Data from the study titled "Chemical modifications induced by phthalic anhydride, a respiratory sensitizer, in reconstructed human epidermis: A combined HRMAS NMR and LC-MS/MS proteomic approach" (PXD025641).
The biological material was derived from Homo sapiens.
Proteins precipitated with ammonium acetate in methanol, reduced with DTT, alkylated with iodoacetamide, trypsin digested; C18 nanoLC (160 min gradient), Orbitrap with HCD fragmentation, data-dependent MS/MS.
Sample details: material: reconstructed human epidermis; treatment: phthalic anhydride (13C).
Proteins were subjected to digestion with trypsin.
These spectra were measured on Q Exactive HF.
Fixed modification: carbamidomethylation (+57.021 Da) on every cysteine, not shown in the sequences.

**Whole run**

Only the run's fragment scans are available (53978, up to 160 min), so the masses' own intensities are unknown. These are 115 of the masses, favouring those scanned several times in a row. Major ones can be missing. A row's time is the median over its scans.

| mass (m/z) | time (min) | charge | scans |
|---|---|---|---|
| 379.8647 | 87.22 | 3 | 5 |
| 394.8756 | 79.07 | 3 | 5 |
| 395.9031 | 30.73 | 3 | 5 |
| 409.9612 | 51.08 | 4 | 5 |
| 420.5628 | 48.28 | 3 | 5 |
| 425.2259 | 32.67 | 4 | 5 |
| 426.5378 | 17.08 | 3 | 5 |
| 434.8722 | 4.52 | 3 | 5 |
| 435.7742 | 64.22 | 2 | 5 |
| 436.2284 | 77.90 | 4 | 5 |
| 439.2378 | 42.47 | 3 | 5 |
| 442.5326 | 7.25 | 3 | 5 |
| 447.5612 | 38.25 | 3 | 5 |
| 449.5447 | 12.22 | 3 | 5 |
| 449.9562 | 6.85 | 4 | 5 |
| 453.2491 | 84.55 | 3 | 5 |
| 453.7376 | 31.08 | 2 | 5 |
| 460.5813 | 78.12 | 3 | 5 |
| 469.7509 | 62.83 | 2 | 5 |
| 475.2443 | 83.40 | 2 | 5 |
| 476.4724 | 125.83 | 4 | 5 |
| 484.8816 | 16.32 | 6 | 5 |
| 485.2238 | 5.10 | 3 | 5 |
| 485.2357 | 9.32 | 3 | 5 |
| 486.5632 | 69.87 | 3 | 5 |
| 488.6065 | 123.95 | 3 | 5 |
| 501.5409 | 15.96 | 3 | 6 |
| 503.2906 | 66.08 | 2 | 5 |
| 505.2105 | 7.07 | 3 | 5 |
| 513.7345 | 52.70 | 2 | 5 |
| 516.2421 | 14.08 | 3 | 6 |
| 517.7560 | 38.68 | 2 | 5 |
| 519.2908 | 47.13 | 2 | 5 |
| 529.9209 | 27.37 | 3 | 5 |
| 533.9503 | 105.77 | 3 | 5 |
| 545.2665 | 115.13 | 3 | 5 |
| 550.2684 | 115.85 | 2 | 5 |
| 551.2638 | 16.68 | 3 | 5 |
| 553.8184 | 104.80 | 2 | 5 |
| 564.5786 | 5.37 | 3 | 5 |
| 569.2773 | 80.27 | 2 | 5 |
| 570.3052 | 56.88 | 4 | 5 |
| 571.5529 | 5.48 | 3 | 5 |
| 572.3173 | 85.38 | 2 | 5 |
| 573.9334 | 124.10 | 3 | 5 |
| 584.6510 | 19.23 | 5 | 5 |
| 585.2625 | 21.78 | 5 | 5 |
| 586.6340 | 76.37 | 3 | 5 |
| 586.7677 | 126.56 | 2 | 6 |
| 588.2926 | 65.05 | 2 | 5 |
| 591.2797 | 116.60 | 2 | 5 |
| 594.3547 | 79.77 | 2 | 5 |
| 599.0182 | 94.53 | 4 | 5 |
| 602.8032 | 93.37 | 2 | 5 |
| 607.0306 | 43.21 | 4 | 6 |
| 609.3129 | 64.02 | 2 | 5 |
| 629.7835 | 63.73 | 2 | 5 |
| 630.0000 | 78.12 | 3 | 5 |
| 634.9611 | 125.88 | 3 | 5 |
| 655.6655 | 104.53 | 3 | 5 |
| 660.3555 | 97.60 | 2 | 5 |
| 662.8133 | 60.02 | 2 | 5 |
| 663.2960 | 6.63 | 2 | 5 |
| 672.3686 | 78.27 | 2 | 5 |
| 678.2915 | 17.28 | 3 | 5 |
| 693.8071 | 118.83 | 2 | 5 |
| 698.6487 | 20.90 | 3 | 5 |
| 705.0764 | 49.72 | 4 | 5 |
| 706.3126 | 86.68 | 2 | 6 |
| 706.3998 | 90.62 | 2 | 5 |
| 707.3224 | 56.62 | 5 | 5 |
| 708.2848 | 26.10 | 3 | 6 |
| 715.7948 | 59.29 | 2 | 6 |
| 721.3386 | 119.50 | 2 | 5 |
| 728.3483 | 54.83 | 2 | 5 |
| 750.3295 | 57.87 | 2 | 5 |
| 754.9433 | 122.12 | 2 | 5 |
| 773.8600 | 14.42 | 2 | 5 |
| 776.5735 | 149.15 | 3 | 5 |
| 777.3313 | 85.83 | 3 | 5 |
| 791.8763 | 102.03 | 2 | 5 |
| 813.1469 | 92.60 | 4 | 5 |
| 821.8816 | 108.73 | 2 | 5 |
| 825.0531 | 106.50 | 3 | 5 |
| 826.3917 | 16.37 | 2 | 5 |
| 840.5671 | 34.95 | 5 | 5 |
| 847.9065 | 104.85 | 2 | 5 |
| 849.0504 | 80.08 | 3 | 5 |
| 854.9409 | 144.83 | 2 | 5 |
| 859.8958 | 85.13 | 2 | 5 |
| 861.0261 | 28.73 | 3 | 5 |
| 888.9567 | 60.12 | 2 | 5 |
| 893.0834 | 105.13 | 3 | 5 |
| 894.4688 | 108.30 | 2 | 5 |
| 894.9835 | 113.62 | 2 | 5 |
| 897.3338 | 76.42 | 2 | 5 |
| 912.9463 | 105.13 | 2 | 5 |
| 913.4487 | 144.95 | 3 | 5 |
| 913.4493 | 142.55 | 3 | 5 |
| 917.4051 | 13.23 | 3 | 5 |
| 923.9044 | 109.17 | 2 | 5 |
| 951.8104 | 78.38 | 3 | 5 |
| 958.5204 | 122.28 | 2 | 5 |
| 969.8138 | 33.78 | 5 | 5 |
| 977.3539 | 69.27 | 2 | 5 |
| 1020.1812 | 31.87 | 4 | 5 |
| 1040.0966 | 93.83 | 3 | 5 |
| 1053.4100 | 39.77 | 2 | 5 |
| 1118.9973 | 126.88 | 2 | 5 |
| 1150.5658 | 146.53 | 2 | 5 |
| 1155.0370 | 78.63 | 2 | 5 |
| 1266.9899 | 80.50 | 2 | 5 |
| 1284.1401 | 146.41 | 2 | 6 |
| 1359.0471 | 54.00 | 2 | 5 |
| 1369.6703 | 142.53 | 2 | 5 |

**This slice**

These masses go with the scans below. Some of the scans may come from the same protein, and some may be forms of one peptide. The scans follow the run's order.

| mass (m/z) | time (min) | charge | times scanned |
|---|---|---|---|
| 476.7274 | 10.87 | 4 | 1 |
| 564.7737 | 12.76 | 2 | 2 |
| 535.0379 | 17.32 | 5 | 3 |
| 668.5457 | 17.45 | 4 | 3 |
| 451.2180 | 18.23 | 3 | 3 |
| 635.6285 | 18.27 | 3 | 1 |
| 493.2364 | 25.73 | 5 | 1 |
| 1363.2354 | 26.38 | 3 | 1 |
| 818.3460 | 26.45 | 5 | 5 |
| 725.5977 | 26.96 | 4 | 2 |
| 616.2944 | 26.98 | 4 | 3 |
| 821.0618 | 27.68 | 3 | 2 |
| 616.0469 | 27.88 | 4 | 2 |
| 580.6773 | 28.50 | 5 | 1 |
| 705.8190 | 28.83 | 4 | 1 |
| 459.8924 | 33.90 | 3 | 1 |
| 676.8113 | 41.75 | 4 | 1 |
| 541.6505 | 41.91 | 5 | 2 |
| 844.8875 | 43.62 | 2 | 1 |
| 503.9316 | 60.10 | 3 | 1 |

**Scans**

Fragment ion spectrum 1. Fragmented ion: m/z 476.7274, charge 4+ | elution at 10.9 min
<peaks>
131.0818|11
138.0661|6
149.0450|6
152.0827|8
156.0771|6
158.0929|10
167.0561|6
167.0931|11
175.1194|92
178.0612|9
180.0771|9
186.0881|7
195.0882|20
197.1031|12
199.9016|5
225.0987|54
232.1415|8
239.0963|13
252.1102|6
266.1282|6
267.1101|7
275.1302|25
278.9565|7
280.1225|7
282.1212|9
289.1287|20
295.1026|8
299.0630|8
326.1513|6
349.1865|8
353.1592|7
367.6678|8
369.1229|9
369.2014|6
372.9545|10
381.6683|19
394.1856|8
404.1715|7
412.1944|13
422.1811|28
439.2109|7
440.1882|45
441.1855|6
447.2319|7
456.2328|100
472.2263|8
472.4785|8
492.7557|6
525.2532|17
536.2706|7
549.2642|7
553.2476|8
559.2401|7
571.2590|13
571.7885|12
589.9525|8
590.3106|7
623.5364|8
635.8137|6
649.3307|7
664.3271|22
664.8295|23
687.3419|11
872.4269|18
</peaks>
Peptide call: HSGTGHGQASSAVRDSGHR
Confidence: very high
Close rivals: -
Source protein: Filaggrin (FLG, P20930)
Annotation: y1-17 (158.0929); int. GH-28 (167.0931); y1 (175.1194); int. GQ (186.0881); int. GH (195.0882); a2 (197.1031); b2 (225.0987); int. GHG (252.1102); b6-18^2+ (280.1225); b3 (282.1212); b6^2+ (289.1287); int. GTGH (353.1592); y3 (369.2014); b8^2+ (381.6683); int. HGQA (394.1856); a5 (412.1944); b5-18 (422.1811); y4-17 (439.2109); b5 (440.1882); y4 (456.2328); precursor-18^4+ (472.2263); precursor-18^4+ isotope (472.4785); y9^2+ (492.7557); y10^2+ (536.2706); y5-18 (553.2476); b6-18 (559.2401); y5 (571.2590); y11^2+ (571.7885); y12^2+ (635.8137); y13^2+ (664.3271); y13^2+ isotope (664.8295)

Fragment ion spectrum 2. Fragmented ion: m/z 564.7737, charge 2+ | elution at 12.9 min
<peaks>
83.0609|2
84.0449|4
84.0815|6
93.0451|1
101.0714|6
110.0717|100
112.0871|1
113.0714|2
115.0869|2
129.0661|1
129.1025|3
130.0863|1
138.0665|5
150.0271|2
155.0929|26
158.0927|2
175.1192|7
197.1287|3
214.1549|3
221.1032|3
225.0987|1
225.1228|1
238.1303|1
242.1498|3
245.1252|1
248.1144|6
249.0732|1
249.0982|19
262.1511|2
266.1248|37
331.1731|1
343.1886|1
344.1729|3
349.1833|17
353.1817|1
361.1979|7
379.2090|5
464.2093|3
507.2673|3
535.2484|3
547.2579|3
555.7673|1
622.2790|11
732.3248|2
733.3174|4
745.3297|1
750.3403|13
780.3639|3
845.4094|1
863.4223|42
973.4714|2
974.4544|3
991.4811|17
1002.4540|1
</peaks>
Peptide call: HQLQSADSSR
Confidence: very high
Close rivals: -
Source protein: Filaggrin (FLG, P20930)
Annotation: Q-17 immonium (84.0449); Q immonium (101.0714); H immonium (110.0717); R-17 immonium (112.0871); y1-17 (158.0927); y1 (175.1192); int. QL-28 (214.1549); a2 (238.1303); int. QL (242.1498); y2-17 (245.1252); b2-18 (248.1144); b2-17 (249.0982); y2 (262.1511); b2 (266.1248); y3-18 (331.1731); y3 (349.1833); b3-18 (361.1979); b3 (379.2090); y4 (464.2093); b4 (507.2673); y5 (535.2484); precursor-18^2+ (555.7673); y6 (622.2790); y7-18 (732.3248); y7-17 (733.3174); y7 (750.3403); b7 (780.3639); y8-18 (845.4094); y8 (863.4223); y9-18 (973.4714); y9-17 (974.4544); y9 (991.4811)

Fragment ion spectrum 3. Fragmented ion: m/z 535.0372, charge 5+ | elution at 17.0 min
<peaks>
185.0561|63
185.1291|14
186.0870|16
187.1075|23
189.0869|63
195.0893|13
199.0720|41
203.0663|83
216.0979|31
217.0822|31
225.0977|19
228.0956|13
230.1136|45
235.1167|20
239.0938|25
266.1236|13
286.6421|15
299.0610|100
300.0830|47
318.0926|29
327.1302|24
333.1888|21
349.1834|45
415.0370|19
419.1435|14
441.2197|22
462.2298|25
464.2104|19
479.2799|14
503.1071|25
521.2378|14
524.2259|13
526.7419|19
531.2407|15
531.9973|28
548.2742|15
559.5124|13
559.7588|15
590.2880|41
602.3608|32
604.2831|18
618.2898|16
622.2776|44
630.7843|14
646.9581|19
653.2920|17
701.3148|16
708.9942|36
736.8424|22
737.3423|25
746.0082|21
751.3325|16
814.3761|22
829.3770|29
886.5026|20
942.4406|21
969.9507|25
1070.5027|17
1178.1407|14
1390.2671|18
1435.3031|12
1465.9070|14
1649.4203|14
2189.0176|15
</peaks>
Peptide call: DSDTQSVSGHGQAGHHQQSHQESAR
Confidence: very high
Close rivals: -
Source protein: Filaggrin (FLG, P20930)
Annotation: b2-18 (185.0561); b2 (203.0663); int. AGH (266.1236); y5-18^2+ (286.6421); b3-18 (300.0830); b3 (318.0926); y3 (333.1888); b4 (419.1435); y4 (462.2298); y9-18^2+ (526.7419); int. HHQQ (531.2407); y5 (590.2880); y10^2+ (604.2831); y18^3+ (646.9581); y12^2+ (701.3148); y20^3+ (708.9942); y13^2+ (736.8424); y13^2+ isotope (737.3423); y7 (814.3761); y15^2+ (829.3770); y8 (942.4406); y18^2+ (969.9507); y9 (1070.5027)

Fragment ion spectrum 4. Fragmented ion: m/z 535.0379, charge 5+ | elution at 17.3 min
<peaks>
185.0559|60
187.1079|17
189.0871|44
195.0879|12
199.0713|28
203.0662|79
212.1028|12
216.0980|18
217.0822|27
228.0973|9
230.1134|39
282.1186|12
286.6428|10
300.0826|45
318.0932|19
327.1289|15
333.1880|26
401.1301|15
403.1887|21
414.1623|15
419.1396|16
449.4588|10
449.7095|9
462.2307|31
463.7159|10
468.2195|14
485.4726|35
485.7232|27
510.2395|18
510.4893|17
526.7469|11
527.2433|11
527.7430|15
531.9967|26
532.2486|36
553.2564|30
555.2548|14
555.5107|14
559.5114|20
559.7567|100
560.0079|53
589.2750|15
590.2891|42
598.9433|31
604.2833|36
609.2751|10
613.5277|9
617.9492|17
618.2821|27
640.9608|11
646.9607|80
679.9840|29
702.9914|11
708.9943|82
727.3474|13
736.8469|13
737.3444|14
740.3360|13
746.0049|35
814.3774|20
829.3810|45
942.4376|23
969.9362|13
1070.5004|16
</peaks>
Same precursor as scan 3 and at about the same time. Recurring here: that scan's y8, y9, y10^2+, y13^2+, y15^2+, y18^2+, y18^3+ and y20^3+.
Peptide call: DSDTQSVSGHGQAGHHQQSHQESAR
Confidence: very high
Close rivals: -
Source protein: Filaggrin (FLG, P20930)
Annotation: b2-18 (185.0559); int. SV (187.1079); int. DT-28 (189.0871); int. GH (195.0879); int. DT-18 (199.0713); b2 (203.0662); int. TQ-18 (212.1028); int. QS (216.0980); int. DT (217.0822); int. TQ (230.1134); int. SGH (282.1186); y5-18^2+ (286.6428); b3-18 (300.0826); b3 (318.0932); y3 (333.1880); b4-18 (401.1301); y10^3+ (403.1887); b4 (419.1396); y4 (462.2307); y9-18^2+ (526.7469); y9-17^2+ (527.2433); y9-17^2+ isotope (527.7430); y15^3+ (553.2564); y5 (590.2891); y16^3+ (598.9433); y10^2+ (604.2833); y17^3+ (617.9492); y17^3+ isotope (618.2821); y18^3+ (646.9607); y19^3+ (679.9840); y20^3+ (708.9943); y6 (727.3474); y13^2+ (736.8469); y13^2+ isotope (737.3444); y7 (814.3774); y15^2+ (829.3810); y8 (942.4376); y18^2+ (969.9362); y9 (1070.5004)

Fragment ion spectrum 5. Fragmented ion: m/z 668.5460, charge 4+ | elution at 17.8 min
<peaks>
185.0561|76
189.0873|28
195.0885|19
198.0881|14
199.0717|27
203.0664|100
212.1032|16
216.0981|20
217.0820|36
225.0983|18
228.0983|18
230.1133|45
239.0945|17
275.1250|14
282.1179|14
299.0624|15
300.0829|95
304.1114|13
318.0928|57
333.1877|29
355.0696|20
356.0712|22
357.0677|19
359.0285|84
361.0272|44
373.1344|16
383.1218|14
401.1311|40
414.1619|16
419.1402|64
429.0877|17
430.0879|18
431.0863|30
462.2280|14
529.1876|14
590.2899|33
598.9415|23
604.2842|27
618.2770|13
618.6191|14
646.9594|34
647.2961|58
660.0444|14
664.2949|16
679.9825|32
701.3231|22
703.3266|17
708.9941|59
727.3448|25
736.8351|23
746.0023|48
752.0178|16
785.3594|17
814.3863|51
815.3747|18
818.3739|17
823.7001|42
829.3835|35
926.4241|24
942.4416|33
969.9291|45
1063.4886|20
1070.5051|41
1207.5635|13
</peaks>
The same neutral mass as scan 4, at another charge and at about the same time. Shared peaks include that scan's y10^2+, y13^2+, y15^2+, y16^3+, y18^2+, y18^3+, y19^3+ and y20^3+.
Peptide call: DSDTQSVSGHGQAGHHQQSHQESAR
Confidence: very high
Close rivals: -
Source protein: Filaggrin (FLG, P20930)
Annotation: b2-18 (185.0561); int. DT-28 (189.0873); int. GH (195.0885); int. QS-18 (198.0881); int. DT-18 (199.0717); b2 (203.0664); int. TQ-18 (212.1032); int. QS (216.0981); int. DT (217.0820); int. SH (225.0983); int. TQ (230.1133); int. HH (275.1250); int. SGH (282.1179); b3-18 (300.0829); int. SDT (304.1114); b3 (318.0928); y3 (333.1877); b4-18 (401.1311); b4 (419.1402); y4 (462.2280); b5-18 (529.1876); y5 (590.2899); y16^3+ (598.9415); y10^2+ (604.2842); y18^3+ (646.9594); y18^3+ isotope (647.2961); precursor-17^4+ (664.2949); y19^3+ (679.9825); y12^2+ (701.3231); y20^3+ (708.9941); y6 (727.3448); y13^2+ (736.8351); y22^3+ (785.3594); y7 (814.3863); y23^3+ (823.7001); y15^2+ (829.3835); y17^2+ (926.4241); y8 (942.4416); y18^2+ (969.9291); y9 (1070.5051); y10 (1207.5635)

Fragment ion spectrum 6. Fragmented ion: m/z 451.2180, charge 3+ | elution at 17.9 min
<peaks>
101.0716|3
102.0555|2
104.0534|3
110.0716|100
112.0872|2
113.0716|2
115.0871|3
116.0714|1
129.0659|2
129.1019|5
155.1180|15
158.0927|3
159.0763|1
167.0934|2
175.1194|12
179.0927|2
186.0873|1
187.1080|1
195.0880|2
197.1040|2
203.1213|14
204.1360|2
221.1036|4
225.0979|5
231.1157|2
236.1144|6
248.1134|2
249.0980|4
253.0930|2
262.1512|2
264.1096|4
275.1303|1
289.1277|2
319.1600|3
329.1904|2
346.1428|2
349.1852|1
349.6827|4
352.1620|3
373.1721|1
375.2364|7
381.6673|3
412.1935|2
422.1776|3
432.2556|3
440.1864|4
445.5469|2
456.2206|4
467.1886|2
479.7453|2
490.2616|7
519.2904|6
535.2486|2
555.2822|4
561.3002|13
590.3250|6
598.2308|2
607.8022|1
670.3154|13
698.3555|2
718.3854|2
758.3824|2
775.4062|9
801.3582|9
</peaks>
Relative to scan 1, this peptide measures about 552.25 Da lighter. The peaks in common include that scan's b2, b5, b6^2+, b8^2+ and y1.
Peptide call: HSGTGHGQASSAVR
Confidence: high
Close rivals: -
Source protein: Filaggrin (FLG, P20930)
Annotation: Q immonium (101.0716); H immonium (110.0716); R-17 immonium (112.0872); y1-17 (158.0927); int. GT (159.0763); int. GH-28 (167.0934); y1 (175.1194); int. GQ (186.0873); int. GH (195.0880); a2 (197.1040); b2 (225.0979); b3-18 (264.1096); b6^2+ (289.1277); b8^2+ (381.6673); a5 (412.1935); b5-18 (422.1776); y4 (432.2556); b5 (440.1864); precursor-17^3+ (445.5469); y5 (519.2904); y12-18^2+ (555.2822); y6 (590.3250); y13^2+ (607.8022); y7 (718.3854); y8-17 (758.3824); y8 (775.4062)

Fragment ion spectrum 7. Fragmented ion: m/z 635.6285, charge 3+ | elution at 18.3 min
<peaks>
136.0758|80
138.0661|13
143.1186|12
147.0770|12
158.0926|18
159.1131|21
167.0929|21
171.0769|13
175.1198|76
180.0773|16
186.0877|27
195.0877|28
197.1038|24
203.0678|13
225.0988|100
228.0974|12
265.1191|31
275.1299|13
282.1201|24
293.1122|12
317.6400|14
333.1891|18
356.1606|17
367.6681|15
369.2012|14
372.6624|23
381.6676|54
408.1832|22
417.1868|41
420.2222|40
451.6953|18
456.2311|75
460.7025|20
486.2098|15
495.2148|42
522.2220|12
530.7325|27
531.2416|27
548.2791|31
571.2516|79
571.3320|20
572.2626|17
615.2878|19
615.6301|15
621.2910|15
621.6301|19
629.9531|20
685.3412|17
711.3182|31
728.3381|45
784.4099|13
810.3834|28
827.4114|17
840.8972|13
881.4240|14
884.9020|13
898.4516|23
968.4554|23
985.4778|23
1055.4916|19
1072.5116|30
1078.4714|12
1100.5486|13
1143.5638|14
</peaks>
Relative to scan 1, the neutral mass is about 0.98 Da heavier. Recurring here: scan 1's b2, b3, b8^2+, y1, y3, y4 and y5.
Peptide call: HSGTGHGQASSAVR[Deamidated]DSGHR
Confidence: high
Close rivals: -
Source protein: Filaggrin (FLG, P20930)
Annotation: y1-17 (158.0926); int. GH-28 (167.0929); y1 (175.1198); int. GQ (186.0877); int. GH (195.0877); a2 (197.1038); int. DS (203.0678); b2 (225.0988); b3 (282.1201); b7^2+ (317.6400); y6-17^2+ (356.1606); y3 (369.2012); b8-18^2+ (372.6624); b8^2+ (381.6676); b9-18^2+ (408.1832); b9^2+ (417.1868); b10-18^2+ (451.6953); y4 (456.2311); b10^2+ (460.7025); b11-18^2+ (495.2148); b12-18^2+ (530.7325); y5 (571.2516); precursor-17^3+ (629.9531); y6-17 (711.3182); y6 (728.3381); y7-17 (810.3834); y7 (827.4114); y17^2+ (840.8972); y8-17 (881.4240); y8 (898.4516); y9-17 (968.4554); y9 (985.4778); y10-17 (1055.4916); y10 (1072.5116); b12 (1078.4714); y11 (1143.5638)

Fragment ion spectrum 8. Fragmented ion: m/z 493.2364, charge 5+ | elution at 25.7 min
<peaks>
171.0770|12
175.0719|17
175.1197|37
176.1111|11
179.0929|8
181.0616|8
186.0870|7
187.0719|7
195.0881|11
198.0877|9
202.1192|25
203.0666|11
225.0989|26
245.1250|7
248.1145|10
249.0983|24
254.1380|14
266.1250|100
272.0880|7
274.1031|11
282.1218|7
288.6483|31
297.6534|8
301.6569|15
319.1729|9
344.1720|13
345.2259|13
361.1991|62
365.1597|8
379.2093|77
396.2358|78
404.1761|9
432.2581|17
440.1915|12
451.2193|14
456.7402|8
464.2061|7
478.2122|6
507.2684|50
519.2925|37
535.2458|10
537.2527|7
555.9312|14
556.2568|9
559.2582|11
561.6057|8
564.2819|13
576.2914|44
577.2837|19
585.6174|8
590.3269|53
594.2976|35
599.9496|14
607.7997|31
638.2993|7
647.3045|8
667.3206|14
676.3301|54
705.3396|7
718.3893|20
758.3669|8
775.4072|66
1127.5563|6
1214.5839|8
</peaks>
Relative to scan 6, this peptide measures about 1110.51 Da heavier. Shared peaks include that scan's y1, y4, y5, y6, y7, y8 and y13^2+.
Peptide call: HQLQSADSSR[Deamidated]HSGTGHGQASSAVR
Confidence: high
Close rivals: -
Source protein: Filaggrin (FLG, P20930)
Annotation: int. SS (175.0719); y1 (175.1197); int. GQ (186.0870); int. AD (187.0719); int. GH (195.0881); int. DS (203.0666); int. HS (225.0989); int. SR[Deamidated] (245.1250); b2-18 (248.1145); b2-17 (249.0983); b4^2+ (254.1380); b2 (266.1250); int. SAD (274.1031); int. HSG (282.1218); b5-18^2+ (288.6483); b5^2+ (297.6534); y3 (345.2259); b3-18 (361.1991); b3 (379.2093); y4 (432.2581); y14^3+ (451.2193); y9^2+ (456.7402); b4 (507.2684); y5 (519.2925); b10^2+ (556.2568); y17^3+ (561.6057); y12^2+ (564.2819); b5-18 (576.2914); y6 (590.3269); b5 (594.2976); y18^3+ (599.9496); y13^2+ (607.7997); y14-18^2+ (667.3206); y14^2+ (676.3301); y7 (718.3893); y8 (775.4072); y12 (1127.5563); y13 (1214.5839)

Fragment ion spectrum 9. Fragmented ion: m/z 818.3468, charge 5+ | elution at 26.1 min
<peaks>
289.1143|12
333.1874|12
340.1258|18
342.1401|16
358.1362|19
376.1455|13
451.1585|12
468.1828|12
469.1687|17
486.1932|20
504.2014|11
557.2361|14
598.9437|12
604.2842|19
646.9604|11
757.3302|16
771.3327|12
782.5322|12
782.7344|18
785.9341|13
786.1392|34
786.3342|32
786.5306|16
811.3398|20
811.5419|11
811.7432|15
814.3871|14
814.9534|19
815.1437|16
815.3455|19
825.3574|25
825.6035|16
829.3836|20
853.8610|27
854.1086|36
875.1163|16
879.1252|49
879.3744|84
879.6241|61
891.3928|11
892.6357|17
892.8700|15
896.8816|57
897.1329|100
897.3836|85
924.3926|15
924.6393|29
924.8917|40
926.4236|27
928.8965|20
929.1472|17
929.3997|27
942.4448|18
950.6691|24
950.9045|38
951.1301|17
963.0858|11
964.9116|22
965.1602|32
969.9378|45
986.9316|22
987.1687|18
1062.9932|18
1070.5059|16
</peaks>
Compared with scan 5, the neutral mass is about 1416.54 Da heavier. Recurring here: scan 5's y8, y9, y10^2+, y15^2+, y16^3+, y17^2+, y18^2+ and y18^3+.
Peptide call: GSSGSQATDSEGHSEDSDTQSVSGHGQAGHHQQSHQESAR
Confidence: high
Close rivals: -
Source protein: Filaggrin (FLG, P20930)
Annotation: b4 (289.1143); y3 (333.1874); b5-18 (358.1362); b5 (376.1455); int. HSED (469.1687); b6-18 (486.1932); b6 (504.2014); b7-18 (557.2361); y16^3+ (598.9437); y10^2+ (604.2842); y18^3+ (646.9604); y7 (814.3871); precursor-17^5+ (814.9534); y15^2+ (829.3836); y17^2+ (926.4236); y8 (942.4448); y27^3+ (963.0858); y18^2+ (969.9378); y20^2+ (1062.9932); y9 (1070.5059)

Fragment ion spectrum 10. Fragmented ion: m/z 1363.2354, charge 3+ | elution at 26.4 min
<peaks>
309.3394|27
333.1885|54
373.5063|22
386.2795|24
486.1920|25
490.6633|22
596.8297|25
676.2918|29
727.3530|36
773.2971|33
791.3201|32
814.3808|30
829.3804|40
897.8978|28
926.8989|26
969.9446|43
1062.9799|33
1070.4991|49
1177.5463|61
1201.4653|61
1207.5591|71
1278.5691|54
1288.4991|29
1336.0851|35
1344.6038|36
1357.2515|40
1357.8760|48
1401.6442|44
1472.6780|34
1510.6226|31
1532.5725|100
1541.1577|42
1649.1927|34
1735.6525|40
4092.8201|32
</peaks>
Same neutral mass as scan 9, in a different charge state and at about the same time. The peaks in common include that scan's y3, y7, y9, y15^2+, y18^2+ and y20^2+.
Peptide call: GSSGSQATDSEGHSEDSDTQSVSGHGQAGHHQQSHQESAR
Confidence: very high
Close rivals: -
Source protein: Filaggrin (FLG, P20930)
Annotation: y3 (333.1885); b6-18 (486.1920); b8 (676.2918); y6 (727.3530); b9-18 (773.2971); b9 (791.3201); y7 (814.3808); y15^2+ (829.3804); y16^2+ (897.8978); y18^2+ (969.9446); y20^2+ (1062.9799); y9 (1070.4991); y22^2+ (1177.5463); b13 (1201.4653); y10 (1207.5591); y24^2+ (1278.5691); b14 (1288.4991); y25^2+ (1336.0851); y11 (1344.6038); precursor-18^3+ (1357.2515); y12 (1401.6442); y13 (1472.6780); b16 (1532.5725); y29^2+ (1541.1577); y31^2+ (1649.1927)

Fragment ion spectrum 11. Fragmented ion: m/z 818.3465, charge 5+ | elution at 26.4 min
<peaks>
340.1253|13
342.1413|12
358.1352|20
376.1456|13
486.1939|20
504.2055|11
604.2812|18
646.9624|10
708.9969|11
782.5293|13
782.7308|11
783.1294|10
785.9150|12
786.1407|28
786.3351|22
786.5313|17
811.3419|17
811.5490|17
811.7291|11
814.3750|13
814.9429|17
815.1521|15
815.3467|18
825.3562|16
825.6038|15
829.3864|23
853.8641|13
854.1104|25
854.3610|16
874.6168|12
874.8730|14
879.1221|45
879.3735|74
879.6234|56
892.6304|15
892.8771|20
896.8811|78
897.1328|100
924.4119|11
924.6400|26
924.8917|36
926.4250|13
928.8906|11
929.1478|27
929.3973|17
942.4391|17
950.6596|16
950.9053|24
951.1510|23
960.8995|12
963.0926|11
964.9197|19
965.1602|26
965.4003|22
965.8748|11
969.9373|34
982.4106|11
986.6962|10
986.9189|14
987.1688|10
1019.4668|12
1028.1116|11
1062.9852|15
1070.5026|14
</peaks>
Same precursor as scan 9 and at about the same time. The peaks in common include that scan's y9, y10^2+, y15^2+, y17^2+, y18^2+, y18^3+, y20^2+ and y27^3+.
Peptide call: GSSGSQATDSEGHSEDSDTQSVSGHGQAGHHQQSHQESAR
Confidence: high
Close rivals: -
Source protein: Filaggrin (FLG, P20930)
Annotation: b5-18 (358.1352); b5 (376.1456); b6-18 (486.1939); b6 (504.2055); y10^2+ (604.2812); y18^3+ (646.9624); y20^3+ (708.9969); y7 (814.3750); precursor-17^5+ (814.9429); y15^2+ (829.3864); y8-18 (924.4119); y17^2+ (926.4250); y8 (942.4391); y27^3+ (963.0926); y18^2+ (969.9373); y19^2+ (1019.4668); y20^2+ (1062.9852); y9 (1070.5026)

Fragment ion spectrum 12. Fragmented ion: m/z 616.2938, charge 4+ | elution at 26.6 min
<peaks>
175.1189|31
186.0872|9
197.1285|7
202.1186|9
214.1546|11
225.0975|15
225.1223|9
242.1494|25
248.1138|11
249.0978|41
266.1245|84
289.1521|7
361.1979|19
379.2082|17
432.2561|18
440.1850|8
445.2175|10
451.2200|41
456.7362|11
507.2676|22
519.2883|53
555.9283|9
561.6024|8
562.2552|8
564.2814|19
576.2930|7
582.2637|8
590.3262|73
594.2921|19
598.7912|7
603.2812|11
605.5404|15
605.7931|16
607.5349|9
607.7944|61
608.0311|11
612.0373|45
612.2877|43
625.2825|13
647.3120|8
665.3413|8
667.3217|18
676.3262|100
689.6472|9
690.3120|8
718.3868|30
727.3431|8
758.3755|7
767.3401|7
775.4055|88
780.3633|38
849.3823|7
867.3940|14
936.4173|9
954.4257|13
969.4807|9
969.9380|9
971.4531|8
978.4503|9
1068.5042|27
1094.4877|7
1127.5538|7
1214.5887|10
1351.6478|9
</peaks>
Same neutral mass as scan 8, in a different charge state. Shared peaks include scan 8's y9^2+, y12, y12^2+, y13, y13^2+, y14^2+, y14^3+ and y17^3+.
Peptide call: HQLQSADSSR[Deamidated]HSGTGHGQASSAVR
Confidence: high
Close rivals: -
Source protein: Filaggrin (FLG, P20930)
Annotation: y1 (175.1189); int. GQ (186.0872); int. QL-28 (214.1546); int. HS (225.0975); int. QL (242.1494); b2-18 (248.1138); b2-17 (249.0978); b2 (266.1245); b3-18 (361.1979); b3 (379.2082); y4 (432.2561); y14^3+ (451.2200); y9^2+ (456.7362); b4 (507.2676); y5 (519.2883); y17^3+ (561.6024); y12^2+ (564.2814); b5-18 (576.2930); b17^3+ (582.2637); y6 (590.3262); y13-18^2+ (598.7912); y13^2+ (607.7944); precursor-17^4+ (612.0373); precursor-17^4+ isotope (612.2877); b6 (665.3413); y14-18^2+ (667.3217); y14^2+ (676.3262); y7 (718.3868); y8-17 (758.3755); b15-17^2+ (767.3401); y8 (775.4055); b7 (780.3633); b8-18 (849.3823); b8 (867.3940); b9-18 (936.4173); b9 (954.4257); y10 (969.4807); y20-17^2+ (969.9380); y20^2+ (978.4503); b10-17 (1094.4877); y12 (1127.5538); y13 (1214.5887); y14 (1351.6478)

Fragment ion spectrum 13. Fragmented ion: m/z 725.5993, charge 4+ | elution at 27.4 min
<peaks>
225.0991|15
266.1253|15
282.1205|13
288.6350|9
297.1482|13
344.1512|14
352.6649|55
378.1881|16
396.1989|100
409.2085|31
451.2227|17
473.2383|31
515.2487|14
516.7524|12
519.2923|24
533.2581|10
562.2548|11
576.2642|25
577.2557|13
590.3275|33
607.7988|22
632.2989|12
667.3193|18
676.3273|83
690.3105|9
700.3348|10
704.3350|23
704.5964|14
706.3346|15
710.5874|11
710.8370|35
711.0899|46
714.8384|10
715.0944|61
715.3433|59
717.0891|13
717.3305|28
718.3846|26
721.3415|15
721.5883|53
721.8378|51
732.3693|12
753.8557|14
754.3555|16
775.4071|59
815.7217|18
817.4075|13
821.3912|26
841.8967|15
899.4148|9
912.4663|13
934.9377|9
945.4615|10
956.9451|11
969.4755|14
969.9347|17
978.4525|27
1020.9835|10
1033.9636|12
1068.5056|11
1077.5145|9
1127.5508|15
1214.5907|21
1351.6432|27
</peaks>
Relative to scan 12, this peptide measures about 437.22 Da heavier. Recurring here: scan 12's y7, y8, y12, y13, y13^2+, y14, y14^2+ and y14^3+.
Peptide call: HGSR[Deamidated]HQLQSADSSRHSGTGHGQASSAVR
Confidence: high
Close rivals: -
Source protein: Filaggrin (FLG, P20930)
Annotation: int. HS (225.0991); int. HQ (266.1253); b3 (282.1205); b5^2+ (288.6350); b6-17^2+ (344.1512); b6^2+ (352.6649); b7^2+ (409.2085); y14^3+ (451.2227); b8^2+ (473.2383); b9^2+ (516.7524); y5 (519.2923); b5 (576.2642); y6 (590.3275); y13^2+ (607.7988); y14-18^2+ (667.3193); y14^2+ (676.3273); y7 (718.3846); precursor-17^4+ (721.3415); y8 (775.4071); b7 (817.4075); y9 (912.4663); b8 (945.4615); b18-18^2+ (956.9451); y12 (1127.5508); y13 (1214.5907); y14 (1351.6432)

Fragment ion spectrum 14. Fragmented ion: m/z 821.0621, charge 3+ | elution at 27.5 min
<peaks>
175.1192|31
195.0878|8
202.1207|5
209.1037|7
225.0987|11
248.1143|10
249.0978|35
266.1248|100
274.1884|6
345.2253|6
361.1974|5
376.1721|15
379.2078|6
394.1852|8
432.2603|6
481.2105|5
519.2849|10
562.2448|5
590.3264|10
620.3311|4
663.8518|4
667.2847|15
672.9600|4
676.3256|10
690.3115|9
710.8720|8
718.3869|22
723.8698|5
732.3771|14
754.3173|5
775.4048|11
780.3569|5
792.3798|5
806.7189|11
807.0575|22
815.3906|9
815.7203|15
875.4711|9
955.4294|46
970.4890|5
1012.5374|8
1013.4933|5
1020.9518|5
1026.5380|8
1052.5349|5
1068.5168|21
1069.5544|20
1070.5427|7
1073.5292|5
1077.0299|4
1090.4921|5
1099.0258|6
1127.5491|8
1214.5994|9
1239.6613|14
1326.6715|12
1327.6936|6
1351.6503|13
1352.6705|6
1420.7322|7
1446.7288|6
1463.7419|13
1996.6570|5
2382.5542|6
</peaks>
Compared with scan 8, the neutral mass is about 0.98 Da lighter. Recurring here: scan 8's y4, y5, y6, y7, y8, y12, y13 and y14^2+.
Peptide call: HQLQSADSSRHSGTGHGQASSAVR
Confidence: very high
Close rivals: -
Source protein: Filaggrin (FLG, P20930)
Annotation: y1 (175.1192); int. GH (195.0878); int. HS (225.0987); b2-18 (248.1143); b2-17 (249.0978); b2 (266.1248); y2 (274.1884); y3 (345.2253); b3-18 (361.1974); b3 (379.2078); int. HGQA (394.1852); y4 (432.2603); y5 (519.2849); y6 (590.3264); y14^2+ (676.3256); y7 (718.3869); y8 (775.4048); b7 (780.3569); precursor-17^3+ (815.3906); precursor-17^3+ isotope (815.7203); y11-18 (1052.5349); y11 (1070.5427); y12 (1127.5491); y13 (1214.5994); y14 (1351.6503)

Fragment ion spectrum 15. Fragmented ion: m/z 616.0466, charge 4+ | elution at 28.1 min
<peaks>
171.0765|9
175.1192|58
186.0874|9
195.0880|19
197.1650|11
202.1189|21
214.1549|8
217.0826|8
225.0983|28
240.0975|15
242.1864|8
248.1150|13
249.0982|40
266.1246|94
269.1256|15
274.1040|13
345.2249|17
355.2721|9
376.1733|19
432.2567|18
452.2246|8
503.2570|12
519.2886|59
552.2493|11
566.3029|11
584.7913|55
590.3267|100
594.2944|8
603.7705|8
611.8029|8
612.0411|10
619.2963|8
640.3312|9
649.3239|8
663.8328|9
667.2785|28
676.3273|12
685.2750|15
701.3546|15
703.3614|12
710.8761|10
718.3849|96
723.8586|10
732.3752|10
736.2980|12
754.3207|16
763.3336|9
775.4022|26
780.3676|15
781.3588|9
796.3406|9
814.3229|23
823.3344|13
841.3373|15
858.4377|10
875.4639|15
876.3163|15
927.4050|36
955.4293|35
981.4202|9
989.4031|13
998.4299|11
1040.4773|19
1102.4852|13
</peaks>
Same neutral mass as scan 14, at another charge. Recurring here: that scan's y1, y3, y4, y5, y6, y7, y8 and y14^2+.
Peptide call: HQLQSADSSRHSGTGHGQASSAVR
Confidence: very high
Close rivals: -
Source protein: Filaggrin (FLG, P20930)
Annotation: y1 (175.1192); int. GQ (186.0874); int. GH (195.0880); int. HS (225.0983); b2-18 (248.1150); b2-17 (249.0982); b2 (266.1246); int. SAD (274.1040); y3 (345.2249); y4 (432.2567); y15^3+ (503.2570); y5 (519.2886); a5 (566.3029); y6 (590.3267); b5 (594.2944); y14^2+ (676.3273); y7-17 (701.3546); y7 (718.3849); b7-17 (763.3336); y8 (775.4022); b7 (780.3676)

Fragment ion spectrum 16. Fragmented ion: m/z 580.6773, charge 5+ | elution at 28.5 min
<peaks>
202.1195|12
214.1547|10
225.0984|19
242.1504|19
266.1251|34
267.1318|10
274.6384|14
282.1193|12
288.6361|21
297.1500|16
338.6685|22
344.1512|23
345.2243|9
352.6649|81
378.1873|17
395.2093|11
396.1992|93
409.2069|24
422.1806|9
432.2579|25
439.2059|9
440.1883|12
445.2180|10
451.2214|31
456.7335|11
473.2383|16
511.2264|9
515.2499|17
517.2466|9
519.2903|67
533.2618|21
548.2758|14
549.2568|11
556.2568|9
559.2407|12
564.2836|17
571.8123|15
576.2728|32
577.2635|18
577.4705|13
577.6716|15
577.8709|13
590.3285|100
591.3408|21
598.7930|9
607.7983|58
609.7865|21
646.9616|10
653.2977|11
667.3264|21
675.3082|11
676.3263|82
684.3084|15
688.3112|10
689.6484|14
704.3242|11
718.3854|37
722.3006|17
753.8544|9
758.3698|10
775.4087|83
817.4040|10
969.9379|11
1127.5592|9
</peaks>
The same neutral mass as scan 13, in a different charge state. The peaks in common include that scan's y5, y6, y7, y8, y12, y13^2+, y14^2+ and y14^3+.
Peptide call: HGSR[Deamidated]HQLQSADSSRHSGTGHGQASSAVR
Confidence: high
Close rivals: -
Source protein: Filaggrin (FLG, P20930)
Annotation: int. QL-28 (214.1547); int. HS (225.0984); int. QL (242.1504); int. HQ (266.1251); b3 (282.1193); b5^2+ (288.6361); b6-17^2+ (344.1512); y3 (345.2243); b6^2+ (352.6649); b7^2+ (409.2069); b4-17 (422.1806); y4 (432.2579); b4 (439.2059); y14^3+ (451.2214); y9^2+ (456.7335); b8^2+ (473.2383); y5 (519.2903); b5-17 (559.2407); y12^2+ (564.2836); y6 (590.3285); y13-18^2+ (598.7930); y13^2+ (607.7983); b11^2+ (609.7865); b12^2+ (653.2977); y14-18^2+ (667.3264); y14^2+ (676.3263); b13-17^2+ (688.3112); b6 (704.3242); y7 (718.3854); y8 (775.4087); b7 (817.4040); y12 (1127.5592)

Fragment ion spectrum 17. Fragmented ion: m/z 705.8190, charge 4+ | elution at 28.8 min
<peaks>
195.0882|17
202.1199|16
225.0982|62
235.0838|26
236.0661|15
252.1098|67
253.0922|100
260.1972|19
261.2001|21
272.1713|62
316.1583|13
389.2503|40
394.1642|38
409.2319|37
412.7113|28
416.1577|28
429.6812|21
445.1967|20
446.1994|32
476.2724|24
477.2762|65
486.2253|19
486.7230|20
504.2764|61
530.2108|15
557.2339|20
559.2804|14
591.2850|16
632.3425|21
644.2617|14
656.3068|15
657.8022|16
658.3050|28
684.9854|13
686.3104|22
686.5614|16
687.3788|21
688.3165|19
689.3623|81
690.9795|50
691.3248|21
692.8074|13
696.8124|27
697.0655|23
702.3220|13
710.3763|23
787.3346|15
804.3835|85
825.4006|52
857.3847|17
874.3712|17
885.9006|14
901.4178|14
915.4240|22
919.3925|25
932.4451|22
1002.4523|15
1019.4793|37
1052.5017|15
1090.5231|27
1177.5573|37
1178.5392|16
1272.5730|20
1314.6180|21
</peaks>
Peptide call: QGSHHEQARDN[Deamidated]SRHSASQDGQDTIR with an M+2 precursor
Confidence: low
Close rivals: Q[Deamidated]GSHHEQARDNSRHSASQDGQDTIR with an M+2 precursor (very low); QGSHHEQ[Deamidated]ARDNSRHSASQDGQDTIR with an M+2 precursor (very low); QGSHHEQARDNSRHSASQDGQDTIR with an M+3 precursor (very low)
Source protein: Filaggrin (FLG, P20930)
Annotation, assuming the first: y3 (389.2503); b7-17^2+ (394.1642); b8-17^2+ (429.6812); y4 (504.2764); b5-17 (530.2108); y5 (632.3425); y12^2+ (657.8022); y12^2+ isotope (658.3050); y6 (689.3623); y7 (804.3835); y16-17^2+ (885.9006); y8-17 (915.4240); y8 (932.4451); y9-17 (1002.4523); y9 (1019.4793); y10 (1090.5231); y11 (1177.5573); y12 (1314.6180)

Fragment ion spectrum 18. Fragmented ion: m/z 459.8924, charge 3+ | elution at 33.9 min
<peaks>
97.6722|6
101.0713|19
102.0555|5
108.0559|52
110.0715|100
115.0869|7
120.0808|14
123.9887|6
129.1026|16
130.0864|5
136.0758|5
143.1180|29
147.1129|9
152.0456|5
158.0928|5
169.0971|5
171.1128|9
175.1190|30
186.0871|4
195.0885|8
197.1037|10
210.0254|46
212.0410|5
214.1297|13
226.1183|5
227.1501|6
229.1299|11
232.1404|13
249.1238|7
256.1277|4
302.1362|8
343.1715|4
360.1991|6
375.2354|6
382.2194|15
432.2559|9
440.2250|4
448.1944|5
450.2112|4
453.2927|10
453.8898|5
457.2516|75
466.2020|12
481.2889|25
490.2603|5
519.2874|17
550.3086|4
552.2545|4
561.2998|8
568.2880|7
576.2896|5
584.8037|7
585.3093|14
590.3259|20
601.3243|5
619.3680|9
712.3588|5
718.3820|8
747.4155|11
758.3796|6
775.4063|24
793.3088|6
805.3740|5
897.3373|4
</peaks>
Relative to scan 6, this peptide measures about 26.02 Da heavier. Shared peaks include scan 6's y1, y4, y5, y6, y7 and y8. Shifted by that mass, divided by the ion's charge: scan 6's b5 to 466.2020, b6^2+ to 302.1362.
Peptide call: [Delta:H(2)C(2)]-HSGTGHGQASSAVR
Confidence: moderate
Close rivals: -
Source protein: Filaggrin (FLG, P20930), if the peptide is right
Annotation: Q immonium (101.0713); H immonium (110.0715); y1-17 (158.0928); y1 (175.1190); b6^2+ (302.1362); y4 (432.2559); b5-18 (448.1944); precursor-18^3+ (453.8898); b5 (466.2020); y5 (519.2874); y6 (590.3259); y7 (718.3820); y8-17 (758.3796); y8 (775.4063)

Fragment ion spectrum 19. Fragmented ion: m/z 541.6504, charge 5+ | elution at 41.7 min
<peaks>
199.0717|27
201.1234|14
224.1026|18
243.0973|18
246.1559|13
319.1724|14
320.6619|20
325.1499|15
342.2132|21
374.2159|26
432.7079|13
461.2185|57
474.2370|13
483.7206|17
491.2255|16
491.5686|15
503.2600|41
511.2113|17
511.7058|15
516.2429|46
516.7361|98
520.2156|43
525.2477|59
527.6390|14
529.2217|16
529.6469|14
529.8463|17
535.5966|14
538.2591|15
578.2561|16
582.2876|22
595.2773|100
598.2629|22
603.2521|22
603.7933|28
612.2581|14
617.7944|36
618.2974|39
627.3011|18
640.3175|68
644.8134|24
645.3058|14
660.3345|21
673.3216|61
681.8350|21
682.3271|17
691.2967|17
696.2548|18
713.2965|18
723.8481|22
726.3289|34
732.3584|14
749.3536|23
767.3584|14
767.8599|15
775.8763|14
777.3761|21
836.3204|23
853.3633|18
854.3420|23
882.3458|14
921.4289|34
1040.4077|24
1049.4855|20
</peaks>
Peptide call: QSESSHGWTGPSTGVR[Deamidated]QGSHHEQAR
Confidence: high
Close rivals: -
Source protein: Filaggrin (FLG, P20930)
Annotation: b2-17 (199.0717); y2 (246.1559); y5^2+ (320.6619); y3 (374.2159); y7^2+ (432.7079); y8^2+ (461.2185); y4 (503.2600); y9-18^2+ (516.2429); y9-17^2+ (516.7361); b10-18^2+ (520.2156); y9^2+ (525.2477); b10^2+ (529.2217); b17^3+ (595.2773); y10^2+ (603.7933); b12-18^2+ (612.2581); y5 (640.3175); y11-17^2+ (644.8134); y12-17^2+ (673.3216); y12^2+ (681.8350); b14-18^2+ (691.2967); b7-17 (696.2548); y13-17^2+ (723.8481); y13^2+ (732.3584); y14-17^2+ (767.3584); y14-17^2+ isotope (767.8599); y14^2+ (775.8763); y6 (777.3761); b8-17 (882.3458); y8 (921.4289); b10-17 (1040.4077); y9 (1049.4855)

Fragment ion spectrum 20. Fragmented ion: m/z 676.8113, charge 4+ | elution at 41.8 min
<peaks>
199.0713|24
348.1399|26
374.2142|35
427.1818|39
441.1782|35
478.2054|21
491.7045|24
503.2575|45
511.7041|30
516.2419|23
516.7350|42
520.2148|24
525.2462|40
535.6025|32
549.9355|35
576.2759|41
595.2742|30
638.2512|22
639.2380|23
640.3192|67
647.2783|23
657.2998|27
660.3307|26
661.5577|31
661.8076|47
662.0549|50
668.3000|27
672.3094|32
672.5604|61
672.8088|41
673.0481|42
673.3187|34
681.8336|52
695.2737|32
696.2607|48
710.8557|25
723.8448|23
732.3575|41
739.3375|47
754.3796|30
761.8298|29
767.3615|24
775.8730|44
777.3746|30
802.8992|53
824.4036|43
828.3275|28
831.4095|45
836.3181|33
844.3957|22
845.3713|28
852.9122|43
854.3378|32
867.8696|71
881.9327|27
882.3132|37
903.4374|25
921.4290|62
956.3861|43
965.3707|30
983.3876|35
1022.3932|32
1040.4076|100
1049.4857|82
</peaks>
The same neutral mass as scan 19, in a different charge state and at about the same time. Recurring here: that scan's y5, y6, y8, y9, y9^2+, y12^2+, y13^2+ and y14^2+.
Peptide call: QSESSHGWTGPSTGVR[Deamidated]QGSHHEQAR
Confidence: high
Close rivals: -
Source protein: Filaggrin (FLG, P20930)
Annotation: b2-17 (199.0713); b7-18^2+ (348.1399); y3 (374.2142); b8-18^2+ (441.1782); b9-18^2+ (491.7045); y4 (503.2575); y9-18^2+ (516.2419); y9-17^2+ (516.7350); b10-18^2+ (520.2148); y9^2+ (525.2462); y15^3+ (549.9355); b17^3+ (595.2742); b6-18 (638.2512); b6-17 (639.2380); y5 (640.3192); precursor-18^4+ (672.3094); precursor-17^4+ (672.5604); precursor-17^4+ isotope (672.8088); y12-17^2+ (673.3187); y12^2+ (681.8336); b7-18 (695.2737); b7-17 (696.2607); y13-17^2+ (723.8448); y13^2+ (732.3575); y14-17^2+ (767.3615); y14^2+ (775.8730); y6 (777.3746); y15^2+ (824.4036); y16-17^2+ (844.3957); y16^2+ (852.9122); y17^2+ (903.4374); y8 (921.4290); b9-17 (983.3876); b10-17 (1040.4076); y9 (1049.4857)

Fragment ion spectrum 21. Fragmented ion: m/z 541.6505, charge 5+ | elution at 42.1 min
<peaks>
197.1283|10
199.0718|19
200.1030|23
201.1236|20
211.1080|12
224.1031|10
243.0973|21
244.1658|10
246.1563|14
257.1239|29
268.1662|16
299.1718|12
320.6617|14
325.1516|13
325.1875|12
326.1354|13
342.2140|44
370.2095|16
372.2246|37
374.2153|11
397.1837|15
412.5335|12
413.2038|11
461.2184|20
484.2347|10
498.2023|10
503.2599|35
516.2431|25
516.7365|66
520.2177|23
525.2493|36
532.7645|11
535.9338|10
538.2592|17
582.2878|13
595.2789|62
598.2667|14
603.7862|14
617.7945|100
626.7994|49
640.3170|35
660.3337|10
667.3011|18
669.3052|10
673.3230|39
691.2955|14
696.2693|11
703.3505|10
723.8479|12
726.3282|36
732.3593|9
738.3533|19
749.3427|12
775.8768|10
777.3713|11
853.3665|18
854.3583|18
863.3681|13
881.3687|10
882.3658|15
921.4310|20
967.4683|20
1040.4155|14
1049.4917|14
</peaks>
Peptide call: QSESSHGWTGPSTGVR[Deamidated]QGSHHEQAR
Confidence: low
Close rivals: -
Source protein: Filaggrin (FLG, P20930), if the peptide is right
Annotation: b2-17 (199.0718); int. QA (200.1030); y2 (246.1563); y5^2+ (320.6617); y3 (374.2153); y8^2+ (461.2184); y4 (503.2599); y9-18^2+ (516.2431); y9-17^2+ (516.7365); b10-18^2+ (520.2177); y9^2+ (525.2493); y10^2+ (603.7862); y5 (640.3170); y12-17^2+ (673.3230); b14-18^2+ (691.2955); y13-17^2+ (723.8479); y13^2+ (732.3593); y14^2+ (775.8768); y6 (777.3713); y8 (921.4310); b10-17 (1040.4155); y9 (1049.4917)

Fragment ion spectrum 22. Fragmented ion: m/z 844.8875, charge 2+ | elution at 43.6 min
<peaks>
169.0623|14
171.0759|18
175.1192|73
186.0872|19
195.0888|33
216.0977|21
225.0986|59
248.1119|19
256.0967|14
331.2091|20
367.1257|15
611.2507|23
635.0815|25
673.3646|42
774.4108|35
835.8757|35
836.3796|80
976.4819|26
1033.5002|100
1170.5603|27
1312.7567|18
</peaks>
Peptide call: QSESSHGW[Oxidation]TGPSTGVR
Confidence: high
Close rivals: -
Source protein: Filaggrin (FLG, P20930)
Annotation: y1 (175.1192); int. HG (195.0888); b2 (216.0977); int. SH (225.0986); y3 (331.2091); y7 (673.3646); y8 (774.4108); precursor-18^2+ (835.8757); precursor-17^2+ (836.3796); y9 (976.4819); y10 (1033.5002); y11 (1170.5603)

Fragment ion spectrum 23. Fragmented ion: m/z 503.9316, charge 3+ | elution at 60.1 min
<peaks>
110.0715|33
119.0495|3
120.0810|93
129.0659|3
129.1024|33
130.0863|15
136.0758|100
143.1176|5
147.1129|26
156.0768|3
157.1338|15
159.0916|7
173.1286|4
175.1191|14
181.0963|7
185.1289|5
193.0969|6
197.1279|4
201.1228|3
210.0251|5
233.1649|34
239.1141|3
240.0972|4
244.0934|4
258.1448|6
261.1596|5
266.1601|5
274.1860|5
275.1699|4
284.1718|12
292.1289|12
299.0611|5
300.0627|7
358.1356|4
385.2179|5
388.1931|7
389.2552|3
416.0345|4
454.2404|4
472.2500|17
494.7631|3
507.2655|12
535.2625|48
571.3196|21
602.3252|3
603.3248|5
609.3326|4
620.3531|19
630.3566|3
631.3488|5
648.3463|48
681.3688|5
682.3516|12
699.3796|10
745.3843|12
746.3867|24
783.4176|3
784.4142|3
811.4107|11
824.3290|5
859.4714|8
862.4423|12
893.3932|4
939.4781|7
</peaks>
Peptide call: RSGSFLYQVSTHK
Confidence: very high
Close rivals: -
Source protein: Filaggrin (FLG, P20930)
Annotation: H immonium (110.0715); F immonium (120.0810); y1-18 (129.1024); y1-17 (130.0863); Y immonium (136.0758); y1 (147.1129); int. FL-28 (233.1649); int. TH (239.1141); int. FL (261.1596); y2-18 (266.1601); y2 (284.1718); int. YQ (292.1289); y3 (385.2179); b4 (388.1931); y4-18 (454.2404); y4 (472.2500); a5 (507.2655); b5 (535.2625); y5 (571.3196); a6 (620.3531); b6 (648.3463); y6-18 (681.3688); y6 (699.3796); a7 (783.4176); b7 (811.4107); y7 (862.4423)

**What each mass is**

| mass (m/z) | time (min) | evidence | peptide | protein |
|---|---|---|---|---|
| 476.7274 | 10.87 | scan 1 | HSGTGHGQASSAVRDSGHR | FLG |
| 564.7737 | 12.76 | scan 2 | HQLQSADSSR | FLG |
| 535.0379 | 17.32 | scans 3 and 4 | DSDTQSVSGHGQAGHHQQSHQESAR | FLG |
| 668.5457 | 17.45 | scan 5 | DSDTQSVSGHGQAGHHQQSHQESAR | FLG |
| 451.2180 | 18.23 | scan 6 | HSGTGHGQASSAVR | FLG |
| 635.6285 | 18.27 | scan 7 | HSGTGHGQASSAVR[Deamidated]DSGHR | FLG |
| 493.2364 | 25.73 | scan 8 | HQLQSADSSR[Deamidated]HSGTGHGQASSAVR | FLG |
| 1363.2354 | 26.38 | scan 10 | GSSGSQATDSEGHSEDSDTQSVSGHGQAGHHQQSHQESAR | FLG |
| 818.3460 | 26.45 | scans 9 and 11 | GSSGSQATDSEGHSEDSDTQSVSGHGQAGHHQQSHQESAR | FLG |
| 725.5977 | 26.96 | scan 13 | HGSR[Deamidated]HQLQSADSSRHSGTGHGQASSAVR | FLG |
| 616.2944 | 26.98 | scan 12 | HQLQSADSSR[Deamidated]HSGTGHGQASSAVR | FLG |
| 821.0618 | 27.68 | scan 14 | HQLQSADSSRHSGTGHGQASSAVR | FLG |
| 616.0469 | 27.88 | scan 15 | HQLQSADSSRHSGTGHGQASSAVR | FLG |
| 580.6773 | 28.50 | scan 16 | HGSR[Deamidated]HQLQSADSSRHSGTGHGQASSAVR | FLG |
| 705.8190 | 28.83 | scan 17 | QGSHHEQARDN[Deamidated]SRHSASQDGQDTIR with an M+2 precursor (uncertain) | FLG |
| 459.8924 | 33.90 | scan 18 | [Delta:H(2)C(2)]-HSGTGHGQASSAVR (uncertain) | FLG, if the peptide is right |
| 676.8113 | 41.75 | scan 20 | QSESSHGWTGPSTGVR[Deamidated]QGSHHEQAR | FLG |
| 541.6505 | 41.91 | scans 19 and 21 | QSESSHGWTGPSTGVR[Deamidated]QGSHHEQAR | FLG |
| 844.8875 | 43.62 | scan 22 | QSESSHGW[Oxidation]TGPSTGVR | FLG |
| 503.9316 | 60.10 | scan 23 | RSGSFLYQVSTHK | FLG |

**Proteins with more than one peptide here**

- Scans 1, 2, 3, 4, 5, 6, 7, 8, 9, 10, 11, 12, 13, 14, 15, 16, 17, 19, 20, 22 and 23: 11 peptides of Filaggrin (FLG, P20930). These scans cover residues 708-780 and 789-842 of its 4061 residues. Scans 18 and 21 may belong here too.